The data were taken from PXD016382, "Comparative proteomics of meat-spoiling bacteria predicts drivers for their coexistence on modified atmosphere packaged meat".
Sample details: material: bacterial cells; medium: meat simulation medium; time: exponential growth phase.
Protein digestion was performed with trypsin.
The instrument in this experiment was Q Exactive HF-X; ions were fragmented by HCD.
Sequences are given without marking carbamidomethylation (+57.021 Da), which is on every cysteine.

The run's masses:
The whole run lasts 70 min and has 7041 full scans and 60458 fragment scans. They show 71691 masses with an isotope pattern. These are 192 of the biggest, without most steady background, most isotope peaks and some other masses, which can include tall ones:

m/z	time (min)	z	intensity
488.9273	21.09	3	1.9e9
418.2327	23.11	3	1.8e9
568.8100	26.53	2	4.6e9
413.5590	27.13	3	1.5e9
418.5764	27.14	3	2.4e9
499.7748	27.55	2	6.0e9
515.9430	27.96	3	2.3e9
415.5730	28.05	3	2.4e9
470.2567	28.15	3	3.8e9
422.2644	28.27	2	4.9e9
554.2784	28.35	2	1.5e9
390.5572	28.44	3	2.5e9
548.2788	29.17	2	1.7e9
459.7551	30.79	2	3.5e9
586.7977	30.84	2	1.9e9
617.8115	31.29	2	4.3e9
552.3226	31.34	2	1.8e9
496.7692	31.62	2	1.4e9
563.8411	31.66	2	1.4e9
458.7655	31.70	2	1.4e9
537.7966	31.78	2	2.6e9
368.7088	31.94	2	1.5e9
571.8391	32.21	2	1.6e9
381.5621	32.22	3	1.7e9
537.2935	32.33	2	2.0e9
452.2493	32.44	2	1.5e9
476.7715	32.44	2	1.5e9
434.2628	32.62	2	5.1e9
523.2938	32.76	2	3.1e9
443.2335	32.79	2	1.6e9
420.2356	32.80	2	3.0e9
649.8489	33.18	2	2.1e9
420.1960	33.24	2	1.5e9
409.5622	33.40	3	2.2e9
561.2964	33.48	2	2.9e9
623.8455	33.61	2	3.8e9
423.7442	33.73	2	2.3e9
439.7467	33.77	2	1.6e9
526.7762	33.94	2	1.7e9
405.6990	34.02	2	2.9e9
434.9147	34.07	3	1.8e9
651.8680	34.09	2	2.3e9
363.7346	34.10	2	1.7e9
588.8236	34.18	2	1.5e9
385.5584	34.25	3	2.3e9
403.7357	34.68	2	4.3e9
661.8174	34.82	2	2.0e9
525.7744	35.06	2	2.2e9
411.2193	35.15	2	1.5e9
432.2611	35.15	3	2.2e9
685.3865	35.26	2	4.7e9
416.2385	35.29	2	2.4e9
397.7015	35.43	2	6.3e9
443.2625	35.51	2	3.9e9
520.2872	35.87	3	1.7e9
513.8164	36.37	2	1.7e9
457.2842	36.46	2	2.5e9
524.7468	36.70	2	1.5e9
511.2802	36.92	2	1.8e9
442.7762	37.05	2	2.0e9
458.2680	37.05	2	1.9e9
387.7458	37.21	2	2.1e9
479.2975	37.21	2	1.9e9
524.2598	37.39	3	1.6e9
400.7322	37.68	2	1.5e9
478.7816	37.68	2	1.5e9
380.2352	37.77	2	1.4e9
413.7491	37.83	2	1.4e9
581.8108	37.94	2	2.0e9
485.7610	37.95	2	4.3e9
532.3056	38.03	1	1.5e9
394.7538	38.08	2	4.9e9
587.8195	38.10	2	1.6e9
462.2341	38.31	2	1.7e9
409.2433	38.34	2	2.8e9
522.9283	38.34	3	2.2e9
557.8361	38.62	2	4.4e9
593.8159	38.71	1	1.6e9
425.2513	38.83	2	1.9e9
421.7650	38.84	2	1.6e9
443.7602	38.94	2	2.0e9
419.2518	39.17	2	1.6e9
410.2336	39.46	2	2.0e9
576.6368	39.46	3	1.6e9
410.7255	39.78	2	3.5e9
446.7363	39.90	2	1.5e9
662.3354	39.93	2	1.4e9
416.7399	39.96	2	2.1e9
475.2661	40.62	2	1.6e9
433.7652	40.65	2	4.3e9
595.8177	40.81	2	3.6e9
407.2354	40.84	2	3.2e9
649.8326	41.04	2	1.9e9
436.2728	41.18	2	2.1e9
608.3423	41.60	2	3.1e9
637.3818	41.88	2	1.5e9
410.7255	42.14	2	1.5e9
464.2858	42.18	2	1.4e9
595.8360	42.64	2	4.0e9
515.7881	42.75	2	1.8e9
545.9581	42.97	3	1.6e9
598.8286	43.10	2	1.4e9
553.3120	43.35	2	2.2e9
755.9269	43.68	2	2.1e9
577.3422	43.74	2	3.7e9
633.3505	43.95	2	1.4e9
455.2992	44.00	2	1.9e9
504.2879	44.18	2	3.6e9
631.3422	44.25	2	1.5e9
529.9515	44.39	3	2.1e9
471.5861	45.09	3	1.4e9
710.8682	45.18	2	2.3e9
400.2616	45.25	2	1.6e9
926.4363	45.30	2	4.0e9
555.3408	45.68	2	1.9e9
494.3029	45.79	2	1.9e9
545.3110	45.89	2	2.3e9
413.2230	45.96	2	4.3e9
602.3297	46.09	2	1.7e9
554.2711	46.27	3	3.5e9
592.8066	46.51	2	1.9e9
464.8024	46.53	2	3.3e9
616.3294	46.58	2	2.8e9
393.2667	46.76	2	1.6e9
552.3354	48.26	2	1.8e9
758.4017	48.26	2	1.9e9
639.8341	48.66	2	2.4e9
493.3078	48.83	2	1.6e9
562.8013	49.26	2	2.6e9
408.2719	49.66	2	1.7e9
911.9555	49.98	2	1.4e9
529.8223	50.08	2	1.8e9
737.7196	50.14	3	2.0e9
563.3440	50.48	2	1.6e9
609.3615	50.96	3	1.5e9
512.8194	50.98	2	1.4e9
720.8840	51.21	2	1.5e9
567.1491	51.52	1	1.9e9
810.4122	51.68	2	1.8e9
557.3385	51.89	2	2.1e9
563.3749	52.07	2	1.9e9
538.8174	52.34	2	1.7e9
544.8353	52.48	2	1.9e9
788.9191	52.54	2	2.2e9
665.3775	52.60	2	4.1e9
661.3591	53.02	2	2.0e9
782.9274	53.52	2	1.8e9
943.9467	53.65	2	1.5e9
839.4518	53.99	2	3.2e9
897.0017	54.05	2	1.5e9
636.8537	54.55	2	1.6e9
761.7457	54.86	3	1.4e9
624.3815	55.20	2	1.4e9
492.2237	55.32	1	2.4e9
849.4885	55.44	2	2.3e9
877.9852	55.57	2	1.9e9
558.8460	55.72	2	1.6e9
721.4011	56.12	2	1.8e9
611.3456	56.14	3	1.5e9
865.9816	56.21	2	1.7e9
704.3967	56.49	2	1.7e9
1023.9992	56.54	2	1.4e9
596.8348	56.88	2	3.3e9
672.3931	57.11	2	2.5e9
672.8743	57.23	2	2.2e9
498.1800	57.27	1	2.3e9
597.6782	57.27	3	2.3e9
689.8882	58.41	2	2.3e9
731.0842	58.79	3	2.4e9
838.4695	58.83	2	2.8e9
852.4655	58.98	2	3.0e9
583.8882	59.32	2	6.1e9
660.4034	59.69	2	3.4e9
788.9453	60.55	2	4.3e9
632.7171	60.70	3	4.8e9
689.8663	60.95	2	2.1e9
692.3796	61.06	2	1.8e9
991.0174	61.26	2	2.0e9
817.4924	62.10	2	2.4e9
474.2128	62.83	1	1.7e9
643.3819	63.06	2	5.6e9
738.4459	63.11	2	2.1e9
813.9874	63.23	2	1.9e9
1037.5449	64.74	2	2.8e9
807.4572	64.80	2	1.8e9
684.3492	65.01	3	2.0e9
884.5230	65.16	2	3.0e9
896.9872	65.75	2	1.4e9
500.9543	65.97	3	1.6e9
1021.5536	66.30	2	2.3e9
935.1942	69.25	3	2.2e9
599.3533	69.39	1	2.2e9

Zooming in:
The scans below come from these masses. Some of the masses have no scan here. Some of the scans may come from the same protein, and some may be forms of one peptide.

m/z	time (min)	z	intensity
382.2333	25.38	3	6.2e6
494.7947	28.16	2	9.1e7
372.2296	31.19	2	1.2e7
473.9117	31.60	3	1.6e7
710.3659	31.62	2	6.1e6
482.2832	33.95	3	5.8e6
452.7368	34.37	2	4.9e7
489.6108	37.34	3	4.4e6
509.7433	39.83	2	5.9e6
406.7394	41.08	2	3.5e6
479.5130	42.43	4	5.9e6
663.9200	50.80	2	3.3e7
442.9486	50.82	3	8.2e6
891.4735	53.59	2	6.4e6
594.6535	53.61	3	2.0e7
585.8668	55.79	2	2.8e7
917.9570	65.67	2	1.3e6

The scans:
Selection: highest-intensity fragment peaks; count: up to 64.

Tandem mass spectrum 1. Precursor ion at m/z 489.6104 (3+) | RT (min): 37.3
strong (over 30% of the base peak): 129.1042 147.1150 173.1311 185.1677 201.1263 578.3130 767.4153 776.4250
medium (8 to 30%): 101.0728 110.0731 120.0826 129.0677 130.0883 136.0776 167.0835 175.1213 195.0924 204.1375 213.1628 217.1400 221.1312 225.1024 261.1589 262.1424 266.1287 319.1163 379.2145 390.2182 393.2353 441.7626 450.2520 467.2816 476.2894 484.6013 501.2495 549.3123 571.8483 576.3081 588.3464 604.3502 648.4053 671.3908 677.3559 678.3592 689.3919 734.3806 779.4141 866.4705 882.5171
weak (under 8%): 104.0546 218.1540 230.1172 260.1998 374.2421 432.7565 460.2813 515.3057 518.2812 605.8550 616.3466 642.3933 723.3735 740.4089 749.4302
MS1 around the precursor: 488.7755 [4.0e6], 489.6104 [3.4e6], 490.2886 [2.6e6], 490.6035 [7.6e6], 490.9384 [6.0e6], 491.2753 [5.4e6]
Best hit: GHAIAQLSTQEIAK
Probability correct: 0.99
Explained peaks: {"Q immonium": 101.0728, "H immonium": 110.0731, "y1-18": 129.1042, "y1-17": 130.0883, "y1": 147.1150, "b2": 195.0924, "y2-17": 201.1263, "y2": 218.1540, "b3": 266.1287, "b4": 379.2145, "b5": 450.2520, "y4": 460.2813, "b6": 578.3130, "y5": 588.3464, "y6": 689.3919, "y7": 776.4250}

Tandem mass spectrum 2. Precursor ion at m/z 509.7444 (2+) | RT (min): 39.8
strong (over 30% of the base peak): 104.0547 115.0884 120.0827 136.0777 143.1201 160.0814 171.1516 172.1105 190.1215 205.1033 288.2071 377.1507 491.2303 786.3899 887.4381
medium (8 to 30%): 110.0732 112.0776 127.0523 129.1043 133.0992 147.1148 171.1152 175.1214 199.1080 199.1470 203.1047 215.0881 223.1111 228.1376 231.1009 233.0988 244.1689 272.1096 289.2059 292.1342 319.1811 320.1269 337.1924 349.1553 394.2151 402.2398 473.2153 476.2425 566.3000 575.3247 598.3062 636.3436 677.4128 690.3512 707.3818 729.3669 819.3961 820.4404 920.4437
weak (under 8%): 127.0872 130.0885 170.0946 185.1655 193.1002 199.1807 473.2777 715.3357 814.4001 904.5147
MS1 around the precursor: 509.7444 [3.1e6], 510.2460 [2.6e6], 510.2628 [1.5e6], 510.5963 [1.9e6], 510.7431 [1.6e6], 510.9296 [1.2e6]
Best hit: MTGYYDIR
Probability correct: 0.99
Explained peaks: {"M immonium": 104.0547, "Y immonium": 136.0777, "y1": 175.1214, "a2": 205.1033, "b2-18": 215.0881, "b2": 233.0988, "b3-18": 272.1096, "y2": 288.2071, "y4": 566.3000, "y5": 729.3669, "y6": 786.3899, "y7": 887.4381}
Probable second peptide in the scan: VVLAYAPSAK/2 at m/z 509.81, with y1 147.1148, b2 199.1470, y4 402.2398, y5 473.2777, y6 636.3436, y7 707.3818

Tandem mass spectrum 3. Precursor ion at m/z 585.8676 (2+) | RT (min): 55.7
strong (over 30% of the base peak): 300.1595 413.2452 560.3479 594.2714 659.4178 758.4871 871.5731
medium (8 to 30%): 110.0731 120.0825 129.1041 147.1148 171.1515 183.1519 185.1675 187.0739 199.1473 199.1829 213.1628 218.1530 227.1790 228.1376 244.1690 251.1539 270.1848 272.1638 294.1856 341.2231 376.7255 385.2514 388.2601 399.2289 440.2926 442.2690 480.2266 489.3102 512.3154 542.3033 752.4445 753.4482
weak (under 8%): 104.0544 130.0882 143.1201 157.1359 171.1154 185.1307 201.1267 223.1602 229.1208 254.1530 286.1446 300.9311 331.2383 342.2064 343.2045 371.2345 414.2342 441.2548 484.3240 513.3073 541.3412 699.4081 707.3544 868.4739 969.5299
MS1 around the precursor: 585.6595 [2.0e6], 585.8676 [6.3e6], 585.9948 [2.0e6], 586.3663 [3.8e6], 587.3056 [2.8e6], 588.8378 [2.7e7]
Best hit: ADILVVATGLAK
Probability correct: 0.99
Explained peaks: {"y1-18": 129.1041, "y1-17": 130.0882, "int VA-28": 143.1201, "y1": 147.1148, "int LA-28": 157.1359, "int VA": 171.1154, "int VV-28": 171.1515, "int LA": 185.1307, "int LV-28": 185.1675, "b2": 187.0739, "int VV": 199.1473, "int IL-28": 199.1829, "y2-17": 201.1267, "int LV": 213.1628, "y2": 218.1530, "int IL": 227.1790, "int DI": 229.1208, "int VVA": 270.1848, "a3": 272.1638, "b3": 300.1595, "y3": 331.2383, "int DIL": 342.2064, "int ATGL": 343.2045, "y4-17": 371.2345, "a4": 385.2514, "y4": 388.2601, "b4": 413.2452, "y10-17^2": 484.3240, "y5": 489.3102, "b5": 512.3154, "y11-18^2": 541.3412, "y6": 560.3479, "y7": 659.4178, "y8": 758.4871, "y9": 871.5731}

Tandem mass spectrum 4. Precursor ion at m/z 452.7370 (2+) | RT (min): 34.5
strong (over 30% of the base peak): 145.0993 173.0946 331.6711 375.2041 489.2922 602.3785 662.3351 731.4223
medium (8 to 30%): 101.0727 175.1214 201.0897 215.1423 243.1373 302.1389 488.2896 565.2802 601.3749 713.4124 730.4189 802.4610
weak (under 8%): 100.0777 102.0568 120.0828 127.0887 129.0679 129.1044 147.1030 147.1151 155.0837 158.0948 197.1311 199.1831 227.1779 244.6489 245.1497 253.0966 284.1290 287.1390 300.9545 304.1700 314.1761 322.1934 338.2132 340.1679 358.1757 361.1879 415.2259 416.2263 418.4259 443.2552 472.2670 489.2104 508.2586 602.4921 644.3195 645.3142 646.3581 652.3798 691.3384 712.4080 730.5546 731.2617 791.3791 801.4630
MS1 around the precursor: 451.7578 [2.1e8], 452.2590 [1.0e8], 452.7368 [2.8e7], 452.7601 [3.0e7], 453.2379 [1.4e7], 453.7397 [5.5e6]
Best hit: IEPGFGER
Probability correct: 0.99
Explained peaks: {"E immonium": 102.0568, "F immonium": 120.0828, "y1-17": 158.0948, "y1": 175.1214, "a2": 215.1423, "b2": 243.1373, "int EPG": 284.1290, "y2-17": 287.1390, "y6^2": 331.6711, "y3": 361.1879, "y4": 508.2586, "y5": 565.2802, "y6-18": 644.3195, "y6-17": 645.3142, "y6": 662.3351, "y7": 791.3791}
Probable second peptide in the scan: TAELIAER/2 at m/z 451.75, with b2 173.0946, b3 302.1389, y3 375.2041, b4 415.2259, y4 488.2896, y5 601.3749, y6 730.4189, y7 801.4630

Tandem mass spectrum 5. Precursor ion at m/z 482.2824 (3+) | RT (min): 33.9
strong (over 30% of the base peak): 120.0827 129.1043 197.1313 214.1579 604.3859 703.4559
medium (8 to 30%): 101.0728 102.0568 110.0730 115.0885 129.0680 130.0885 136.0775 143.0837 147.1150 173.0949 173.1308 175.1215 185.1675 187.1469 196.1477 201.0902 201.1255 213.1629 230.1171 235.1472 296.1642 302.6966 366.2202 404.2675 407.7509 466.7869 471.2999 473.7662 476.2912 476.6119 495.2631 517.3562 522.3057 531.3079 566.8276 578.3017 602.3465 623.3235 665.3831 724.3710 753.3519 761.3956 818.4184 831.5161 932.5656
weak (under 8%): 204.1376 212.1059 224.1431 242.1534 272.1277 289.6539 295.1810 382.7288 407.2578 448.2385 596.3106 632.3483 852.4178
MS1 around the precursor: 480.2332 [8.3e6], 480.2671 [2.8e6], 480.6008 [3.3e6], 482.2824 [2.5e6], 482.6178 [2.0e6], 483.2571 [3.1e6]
Best hit: QIAAETQVSITKR
Probability correct: 0.99
Explained peaks: {"a1": 101.0728, "E immonium": 102.0568, "int AA-28": 115.0885, "int AA": 143.0837, "int AE-28": 173.0949, "int SI-28": 173.1308, "y1": 175.1215, "int AE": 201.0902, "int SI": 201.1255, "int TQ-18": 212.1059, "a2": 214.1579, "b2-18": 224.1431, "int TQ": 230.1171, "b2": 242.1534, "int AAE": 272.1277, "b3-18": 295.1810, "b3-17": 296.1642, "y5^2": 302.6966, "b4-18": 366.2202, "y3": 404.2675, "y7-18^2": 407.2578, "y7-17^2": 407.7509, "y8^2": 466.7869, "precursor-17^3": 476.6119, "b5-18": 495.2631, "y4": 517.3562, "y9-18^2": 522.3057, "y9^2": 531.3079, "y10^2": 566.8276, "b6-18": 596.3106, "y11^2": 602.3465, "y5": 604.3859, "y6": 703.4559, "b7-18": 724.3710, "y7": 831.5161, "y8": 932.5656}

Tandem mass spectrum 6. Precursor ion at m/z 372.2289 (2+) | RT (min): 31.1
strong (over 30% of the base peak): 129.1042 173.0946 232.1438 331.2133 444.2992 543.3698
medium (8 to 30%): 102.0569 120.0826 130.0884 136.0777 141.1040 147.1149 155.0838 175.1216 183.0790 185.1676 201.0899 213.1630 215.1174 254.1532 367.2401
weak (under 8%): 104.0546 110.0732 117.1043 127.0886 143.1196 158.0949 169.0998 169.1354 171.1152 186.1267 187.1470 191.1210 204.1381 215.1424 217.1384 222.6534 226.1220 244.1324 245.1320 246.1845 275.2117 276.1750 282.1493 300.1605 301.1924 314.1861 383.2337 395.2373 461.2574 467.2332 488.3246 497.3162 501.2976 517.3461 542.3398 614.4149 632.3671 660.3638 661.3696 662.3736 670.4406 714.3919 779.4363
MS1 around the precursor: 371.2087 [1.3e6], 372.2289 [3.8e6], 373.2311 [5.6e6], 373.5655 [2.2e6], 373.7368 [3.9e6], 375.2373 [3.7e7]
Best hit: EAVIVGR
Probability correct: 0.99
Explained peaks: {"a1": 102.0569, "int AV-28": 143.1196, "y1-17": 158.0949, "int AV": 171.1152, "a2": 173.0946, "y1": 175.1216, "b2-18": 183.0790, "int VI-28": 185.1676, "b2": 201.0899, "int VI": 213.1630, "y2-17": 215.1174, "y4^2": 222.6534, "y2": 232.1438, "b3-18": 282.1493, "b3": 300.1605, "y3-17": 314.1861, "y3": 331.2133, "b4-18": 395.2373, "y4": 444.2992, "y5": 543.3698}

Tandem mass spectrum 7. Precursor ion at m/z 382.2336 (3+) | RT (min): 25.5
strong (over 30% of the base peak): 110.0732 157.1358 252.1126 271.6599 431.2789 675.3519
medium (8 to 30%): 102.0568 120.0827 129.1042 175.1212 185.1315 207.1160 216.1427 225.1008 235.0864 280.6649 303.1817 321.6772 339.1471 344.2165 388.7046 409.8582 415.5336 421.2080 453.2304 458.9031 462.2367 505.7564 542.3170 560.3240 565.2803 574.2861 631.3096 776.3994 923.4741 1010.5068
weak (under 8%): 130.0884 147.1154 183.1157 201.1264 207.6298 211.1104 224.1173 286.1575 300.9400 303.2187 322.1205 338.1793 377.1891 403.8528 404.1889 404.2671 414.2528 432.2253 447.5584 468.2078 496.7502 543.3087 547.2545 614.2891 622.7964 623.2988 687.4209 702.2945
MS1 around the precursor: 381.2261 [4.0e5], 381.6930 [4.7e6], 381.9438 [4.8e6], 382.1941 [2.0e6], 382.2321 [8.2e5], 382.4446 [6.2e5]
Best hit: TKDLPSVTKR
Probability correct: 0.90
Explained peaks: {"y1": 175.1212, "y2": 303.2187, "b6^2": 321.6772, "y6^2": 344.2165, "y3": 404.2671, "y6": 687.4209}

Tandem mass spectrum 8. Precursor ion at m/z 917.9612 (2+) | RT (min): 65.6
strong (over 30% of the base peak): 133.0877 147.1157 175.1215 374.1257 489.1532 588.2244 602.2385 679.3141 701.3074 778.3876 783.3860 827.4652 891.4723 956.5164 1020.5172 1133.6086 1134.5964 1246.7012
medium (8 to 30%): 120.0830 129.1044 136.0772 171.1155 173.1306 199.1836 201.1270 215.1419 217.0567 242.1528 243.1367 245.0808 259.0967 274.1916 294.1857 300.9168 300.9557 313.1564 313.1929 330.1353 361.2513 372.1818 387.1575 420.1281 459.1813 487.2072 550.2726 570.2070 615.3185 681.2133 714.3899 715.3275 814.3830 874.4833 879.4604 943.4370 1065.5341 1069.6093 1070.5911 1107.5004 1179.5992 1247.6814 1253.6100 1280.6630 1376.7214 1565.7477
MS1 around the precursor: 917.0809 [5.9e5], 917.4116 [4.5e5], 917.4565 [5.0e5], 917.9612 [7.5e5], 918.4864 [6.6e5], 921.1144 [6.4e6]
Best hit: none found

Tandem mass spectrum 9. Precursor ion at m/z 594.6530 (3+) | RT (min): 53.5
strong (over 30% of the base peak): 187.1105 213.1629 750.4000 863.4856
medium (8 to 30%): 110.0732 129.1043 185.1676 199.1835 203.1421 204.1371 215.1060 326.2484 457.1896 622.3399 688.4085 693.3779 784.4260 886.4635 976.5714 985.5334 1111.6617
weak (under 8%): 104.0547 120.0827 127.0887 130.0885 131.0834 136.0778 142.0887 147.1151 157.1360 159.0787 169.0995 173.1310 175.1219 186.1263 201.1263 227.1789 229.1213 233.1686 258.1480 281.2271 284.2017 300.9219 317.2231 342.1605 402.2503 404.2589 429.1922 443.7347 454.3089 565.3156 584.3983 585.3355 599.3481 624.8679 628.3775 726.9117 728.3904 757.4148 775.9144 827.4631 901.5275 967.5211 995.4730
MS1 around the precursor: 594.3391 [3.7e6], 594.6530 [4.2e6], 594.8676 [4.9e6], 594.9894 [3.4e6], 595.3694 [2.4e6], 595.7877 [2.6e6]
Best hit: DVDGFHPINVGNLSIGK
Probability correct: 0.99
Explained peaks: {"H immonium": 110.0732, "F immonium": 120.0827, "y1-18": 129.1043, "y1-17": 130.0885, "y1": 147.1151, "y2-18": 186.1263, "a2": 187.1105, "y2": 204.1371, "b2": 215.1060, "int SIG": 258.1480, "y3": 317.2231, "int GFH": 342.1605, "y4": 404.2589, "int DGFH": 457.1896, "y12^2": 624.8679, "y7": 688.4085, "y14^2": 726.9117, "y15-17^2": 775.9144, "y15^2": 784.4260, "y9": 901.5275, "b9": 995.4730, "y11": 1111.6617}
Probable second peptide in the scan: IVILGAGYGGLR/2 at m/z 594.87, with y1 175.1219, b2 213.1629, b3 326.2484, y4 402.2503, y5 565.3156, y6 622.3399, y7 693.3779, y8 750.4000, y9 863.4856, y10 976.5714

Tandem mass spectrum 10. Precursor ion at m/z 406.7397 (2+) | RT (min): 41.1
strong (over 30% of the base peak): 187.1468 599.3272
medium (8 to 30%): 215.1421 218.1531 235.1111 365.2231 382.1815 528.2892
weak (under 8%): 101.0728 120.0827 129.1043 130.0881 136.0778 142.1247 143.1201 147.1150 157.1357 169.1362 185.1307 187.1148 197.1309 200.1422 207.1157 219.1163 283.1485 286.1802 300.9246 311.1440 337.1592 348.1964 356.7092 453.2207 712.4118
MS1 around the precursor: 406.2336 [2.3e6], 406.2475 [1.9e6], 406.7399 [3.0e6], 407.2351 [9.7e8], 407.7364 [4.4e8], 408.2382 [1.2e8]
Best hit: unidentified

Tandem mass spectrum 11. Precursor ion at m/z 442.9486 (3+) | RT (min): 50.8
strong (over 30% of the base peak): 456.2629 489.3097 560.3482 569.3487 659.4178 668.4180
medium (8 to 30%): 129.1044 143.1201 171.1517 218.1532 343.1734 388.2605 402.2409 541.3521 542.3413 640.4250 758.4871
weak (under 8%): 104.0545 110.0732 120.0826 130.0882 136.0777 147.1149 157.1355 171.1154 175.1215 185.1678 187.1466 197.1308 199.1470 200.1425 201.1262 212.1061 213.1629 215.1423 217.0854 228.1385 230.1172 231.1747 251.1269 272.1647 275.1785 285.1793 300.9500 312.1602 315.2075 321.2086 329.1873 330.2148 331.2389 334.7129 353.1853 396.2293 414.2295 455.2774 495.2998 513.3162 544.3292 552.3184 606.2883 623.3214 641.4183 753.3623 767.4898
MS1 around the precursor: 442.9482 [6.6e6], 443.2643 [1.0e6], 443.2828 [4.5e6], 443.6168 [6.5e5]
Against scan 3, this peptide measures about 156.10 Da heavier. The peaks in common include that scan's y1, y2, y3, y4, y5, y6, y7 and y8. Shifted by that mass: that scan's b2 to 343.1734 (b3 here), b3 to 456.2629 (b4 here), b4 to 569.3487 (b5 here), b5 to 668.4180 (b6 here).
Best hit: RADILVVATGLAK
Probability correct: 0.99
Explained peaks: {"y1-18": 129.1044, "y1-17": 130.0882, "int VA-28": 143.1201, "y1": 147.1149, "int VA": 171.1154, "int VV-28": 171.1517, "int LV-28": 185.1678, "int VV": 199.1470, "y2-18": 200.1425, "y2-17": 201.1262, "int ATG-18": 212.1061, "int LV": 213.1629, "y2": 218.1532, "int ATG": 230.1172, "y6-17^2": 272.1647, "b5^2": 285.1793, "y7-18^2": 321.2086, "int VATG": 329.1873, "y7^2": 330.2148, "y3": 331.2389, "b6^2": 334.7129, "b3": 343.1734, "y4": 388.2605, "b4": 456.2629, "y5": 489.3097, "a5": 541.3521, "y6-18": 542.3413, "b5-17": 552.3184, "y6": 560.3482, "b5": 569.3487, "a6": 640.4250, "y7": 659.4178, "b6": 668.4180, "y8": 758.4871, "b7": 767.4898}

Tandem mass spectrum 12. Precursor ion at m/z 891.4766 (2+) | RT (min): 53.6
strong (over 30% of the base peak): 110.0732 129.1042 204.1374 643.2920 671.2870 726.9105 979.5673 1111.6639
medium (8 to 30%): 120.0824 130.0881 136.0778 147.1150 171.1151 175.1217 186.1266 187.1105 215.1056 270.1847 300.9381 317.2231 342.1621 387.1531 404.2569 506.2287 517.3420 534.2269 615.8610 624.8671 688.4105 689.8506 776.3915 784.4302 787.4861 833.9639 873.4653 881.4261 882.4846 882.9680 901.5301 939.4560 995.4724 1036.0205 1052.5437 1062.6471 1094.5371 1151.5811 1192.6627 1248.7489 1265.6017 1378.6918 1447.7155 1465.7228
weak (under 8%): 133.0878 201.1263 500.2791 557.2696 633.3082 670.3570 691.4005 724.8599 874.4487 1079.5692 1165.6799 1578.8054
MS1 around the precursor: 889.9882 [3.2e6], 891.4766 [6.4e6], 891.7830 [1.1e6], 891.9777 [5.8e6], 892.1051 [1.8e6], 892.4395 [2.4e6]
The same neutral mass as scan 9, in a different charge state and at about the same time. The peaks in common include that scan's y3, y4, y7, y9, y11, y12^2, y14^2 and y15^2.
Best hit: DVDGFHPINVGNLSIGK
Probability correct: 0.99
Explained peaks: {"H immonium": 110.0732, "F immonium": 120.0824, "y1-18": 129.1042, "y1-17": 130.0881, "y1": 147.1150, "int IG": 171.1151, "y2-18": 186.1266, "a2": 187.1105, "int LS": 201.1263, "y2": 204.1374, "b2": 215.1056, "y3": 317.2231, "int GFH": 342.1621, "b4": 387.1531, "y4": 404.2569, "a5": 506.2287, "y5": 517.3420, "b5": 534.2269, "y12-18^2": 615.8610, "y12^2": 624.8671, "b12^2": 633.3082, "a6": 643.2920, "b6": 671.2870, "y7": 688.4105, "b13^2": 689.8506, "b14-17^2": 724.8599, "y14^2": 726.9105, "y15^2": 784.4302, "y8": 787.4861, "y16^2": 833.9639, "b8": 881.4261, "precursor-17^2": 882.9680, "y9": 901.5301, "b9": 995.4724, "b10": 1094.5371, "y11": 1111.6639, "b12": 1265.6017, "b13": 1378.6918, "b14-18": 1447.7155, "b14": 1465.7228, "b15": 1578.8054}

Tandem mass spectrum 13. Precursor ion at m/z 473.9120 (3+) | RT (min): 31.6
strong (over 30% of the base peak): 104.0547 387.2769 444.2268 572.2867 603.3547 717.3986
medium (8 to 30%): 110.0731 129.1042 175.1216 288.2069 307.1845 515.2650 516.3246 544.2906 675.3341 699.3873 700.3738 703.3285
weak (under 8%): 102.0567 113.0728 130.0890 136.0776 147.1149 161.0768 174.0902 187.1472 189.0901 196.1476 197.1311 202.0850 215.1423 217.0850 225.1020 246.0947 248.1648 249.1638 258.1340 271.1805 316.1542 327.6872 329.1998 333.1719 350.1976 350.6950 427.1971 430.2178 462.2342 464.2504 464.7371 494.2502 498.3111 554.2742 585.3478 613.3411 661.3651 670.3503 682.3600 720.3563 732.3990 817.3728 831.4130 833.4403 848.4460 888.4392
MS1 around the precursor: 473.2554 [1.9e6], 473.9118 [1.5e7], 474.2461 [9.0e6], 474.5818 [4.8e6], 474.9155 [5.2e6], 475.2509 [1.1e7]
Best hit: RTADAGMNSEVIR
Probability correct: 0.99
Explained peaks: {"E immonium": 102.0567, "M immonium": 104.0547, "int NS-28": 174.0902, "y1": 175.1216, "int SE-28": 189.0901, "int NS": 202.0850, "int SE": 217.0850, "int MN": 246.0947, "b5^2": 258.1340, "y2-17": 271.1805, "y2": 288.2069, "int SEV": 316.1542, "b3": 329.1998, "y6-18^2": 350.1976, "y3": 387.2769, "b4-17": 427.1971, "b4": 444.2268, "y4-18": 498.3111, "b5": 515.2650, "y4": 516.3246, "a6": 544.2906, "b6-18": 554.2742, "b6": 572.2867, "y5-18": 585.3478, "y5": 603.3547, "a7": 675.3341, "y6-18": 699.3873, "y6-17": 700.3738, "b7": 703.3285, "y6": 717.3986, "b8": 817.3728, "y7-17": 831.4130, "y7": 848.4460, "y8-17": 888.4392}

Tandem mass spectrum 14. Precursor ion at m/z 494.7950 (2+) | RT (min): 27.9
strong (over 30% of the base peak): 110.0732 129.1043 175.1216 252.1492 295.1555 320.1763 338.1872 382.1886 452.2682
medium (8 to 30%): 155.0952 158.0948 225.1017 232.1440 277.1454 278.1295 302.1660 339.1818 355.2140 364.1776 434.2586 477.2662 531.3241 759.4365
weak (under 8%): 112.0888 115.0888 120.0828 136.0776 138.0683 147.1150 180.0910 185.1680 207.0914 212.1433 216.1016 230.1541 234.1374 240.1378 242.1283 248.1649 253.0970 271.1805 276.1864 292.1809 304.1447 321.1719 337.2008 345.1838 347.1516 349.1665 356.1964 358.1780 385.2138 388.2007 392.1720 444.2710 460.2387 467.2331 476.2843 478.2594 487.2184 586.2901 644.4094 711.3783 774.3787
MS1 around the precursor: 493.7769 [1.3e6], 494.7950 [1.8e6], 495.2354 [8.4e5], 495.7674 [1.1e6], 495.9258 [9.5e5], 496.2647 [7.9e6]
Against scan 7, the neutral mass is about 156.10 Da lighter. Moved by the same mass: scan 7's y2 to 147.1150 (y1 here), y3 to 248.1649 (y2 here), y6 to 531.3241 (y5 here).
Best hit: TKDLPSVTK
Probability correct: 0.90
Explained peaks: {"y1-18": 129.1043, "y1": 147.1150, "b2-18": 212.1433, "b2": 230.1541, "y2": 248.1649, "b3": 345.1838, "y8^2": 444.2710, "y5": 531.3241, "y6": 644.4094, "y7": 759.4365}

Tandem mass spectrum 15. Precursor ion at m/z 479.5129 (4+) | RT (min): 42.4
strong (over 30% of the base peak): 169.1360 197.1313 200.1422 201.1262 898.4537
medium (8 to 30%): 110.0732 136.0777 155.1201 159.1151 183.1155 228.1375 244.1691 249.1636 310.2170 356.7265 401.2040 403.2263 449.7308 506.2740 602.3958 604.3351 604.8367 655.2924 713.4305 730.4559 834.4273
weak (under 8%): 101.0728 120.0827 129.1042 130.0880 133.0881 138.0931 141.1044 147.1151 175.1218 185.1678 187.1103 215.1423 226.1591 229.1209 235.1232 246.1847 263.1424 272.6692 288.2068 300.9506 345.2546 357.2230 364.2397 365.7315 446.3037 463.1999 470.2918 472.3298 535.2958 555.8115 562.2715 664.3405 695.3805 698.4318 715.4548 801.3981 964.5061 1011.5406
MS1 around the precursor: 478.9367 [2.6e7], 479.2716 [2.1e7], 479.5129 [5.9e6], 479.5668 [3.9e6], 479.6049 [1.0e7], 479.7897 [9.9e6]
Best hit: EVDHVLQTSHAPEALLR
Probability correct: 0.90
Explained peaks: {"Q immonium": 101.0728, "H immonium": 110.0732, "y1": 175.1218, "a2": 201.1262, "b2": 229.1209, "y2": 288.2068, "b4-18": 463.1999, "y4": 472.3298, "b5-18": 562.2715, "y6": 698.4318}
Probable second peptide in the scan: NLPVIPHEYQPK/3 at m/z 478.94, with y1 147.1151, b2 228.1375, y2 244.1691, y4 535.2958, y5 664.3405, y6 801.3981, y7 898.4537, y8 1011.5406

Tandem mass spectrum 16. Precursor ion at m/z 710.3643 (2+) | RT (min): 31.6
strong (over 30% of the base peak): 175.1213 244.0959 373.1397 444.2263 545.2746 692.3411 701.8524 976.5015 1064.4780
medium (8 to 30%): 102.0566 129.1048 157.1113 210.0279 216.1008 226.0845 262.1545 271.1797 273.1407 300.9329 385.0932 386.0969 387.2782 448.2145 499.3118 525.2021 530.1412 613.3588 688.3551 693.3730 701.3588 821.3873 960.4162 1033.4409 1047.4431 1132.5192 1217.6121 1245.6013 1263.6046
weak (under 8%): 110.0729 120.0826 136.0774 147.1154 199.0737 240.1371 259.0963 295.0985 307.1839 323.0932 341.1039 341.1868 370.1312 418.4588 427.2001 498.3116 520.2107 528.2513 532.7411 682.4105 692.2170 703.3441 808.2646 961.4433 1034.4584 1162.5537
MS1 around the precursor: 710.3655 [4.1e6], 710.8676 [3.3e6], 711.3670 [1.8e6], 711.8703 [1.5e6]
The same neutral mass as scan 13, at another charge and at about the same time. Recurring here: scan 13's b4, y1 and y3.
Best hit: RTADAGMNSEVIR
Probability correct: 0.99
Explained peaks: {"E immonium": 102.0566, "y1-18": 157.1113, "y1": 175.1213, "int DAG": 244.0959, "y2-17": 271.1797, "y3": 387.2782, "b4-17": 427.2001, "b4": 444.2263, "y4-18": 498.3116, "precursor-18^2": 701.3588, "precursor-17^2": 701.8524, "y9": 976.5015, "b10": 1033.4409, "b11": 1132.5192, "y11": 1162.5537, "a12": 1217.6121, "b12": 1245.6013, "y12": 1263.6046}

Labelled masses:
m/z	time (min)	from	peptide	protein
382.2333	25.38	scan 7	TKDLPSVTKR	folD
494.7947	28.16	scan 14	TKDLPSVTK	folD
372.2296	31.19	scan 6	EAVIVGR	folD
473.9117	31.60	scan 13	RTADAGMNSEVIR	folD
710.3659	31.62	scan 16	RTADAGMNSEVIR	folD
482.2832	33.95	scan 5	QIAAETQVSITKR	folD
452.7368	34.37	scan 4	IEPGFGER	Heme-degrading monooxygenase IsdG (A0A1D2LU95)
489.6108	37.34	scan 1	GHAIAQLSTQEIAK	MurR/RpiR family transcriptional regulator (A0A1D2LF25)
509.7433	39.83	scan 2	MTGYYDIR	MurR/RpiR family transcriptional regulator (A0A1D2LF25)
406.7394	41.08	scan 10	unlabelled	-
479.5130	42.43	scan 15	EVDHVLQTSHAPEALLR	MurR/RpiR family transcriptional regulator (A0A1D2LF25)
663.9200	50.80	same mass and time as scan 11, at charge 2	RADILVVATGLAK	folD
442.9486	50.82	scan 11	RADILVVATGLAK	folD
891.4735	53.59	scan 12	DVDGFHPINVGNLSIGK	folD
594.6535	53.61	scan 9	DVDGFHPINVGNLSIGK	folD
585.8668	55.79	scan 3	ADILVVATGLAK	folD
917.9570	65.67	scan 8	unlabelled	-

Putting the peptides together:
- Scans 1, 2 and 15: 3 peptides of MurR/RpiR family transcriptional regulator (CNY62_06670, A0A1D2LF25). These scans cover residues 31-44, 81-88 and 221-237 of its 281 residues.
- Scans 3, 5, 6, 7, 9, 11, 12, 13, 14 and 16: 8 peptides of Bifunctional protein FolD (folD, A0A1D2L758). These scans cover residues 9-21, 56-68, 118-134, 160-166 and 192-213 of its 283 residues.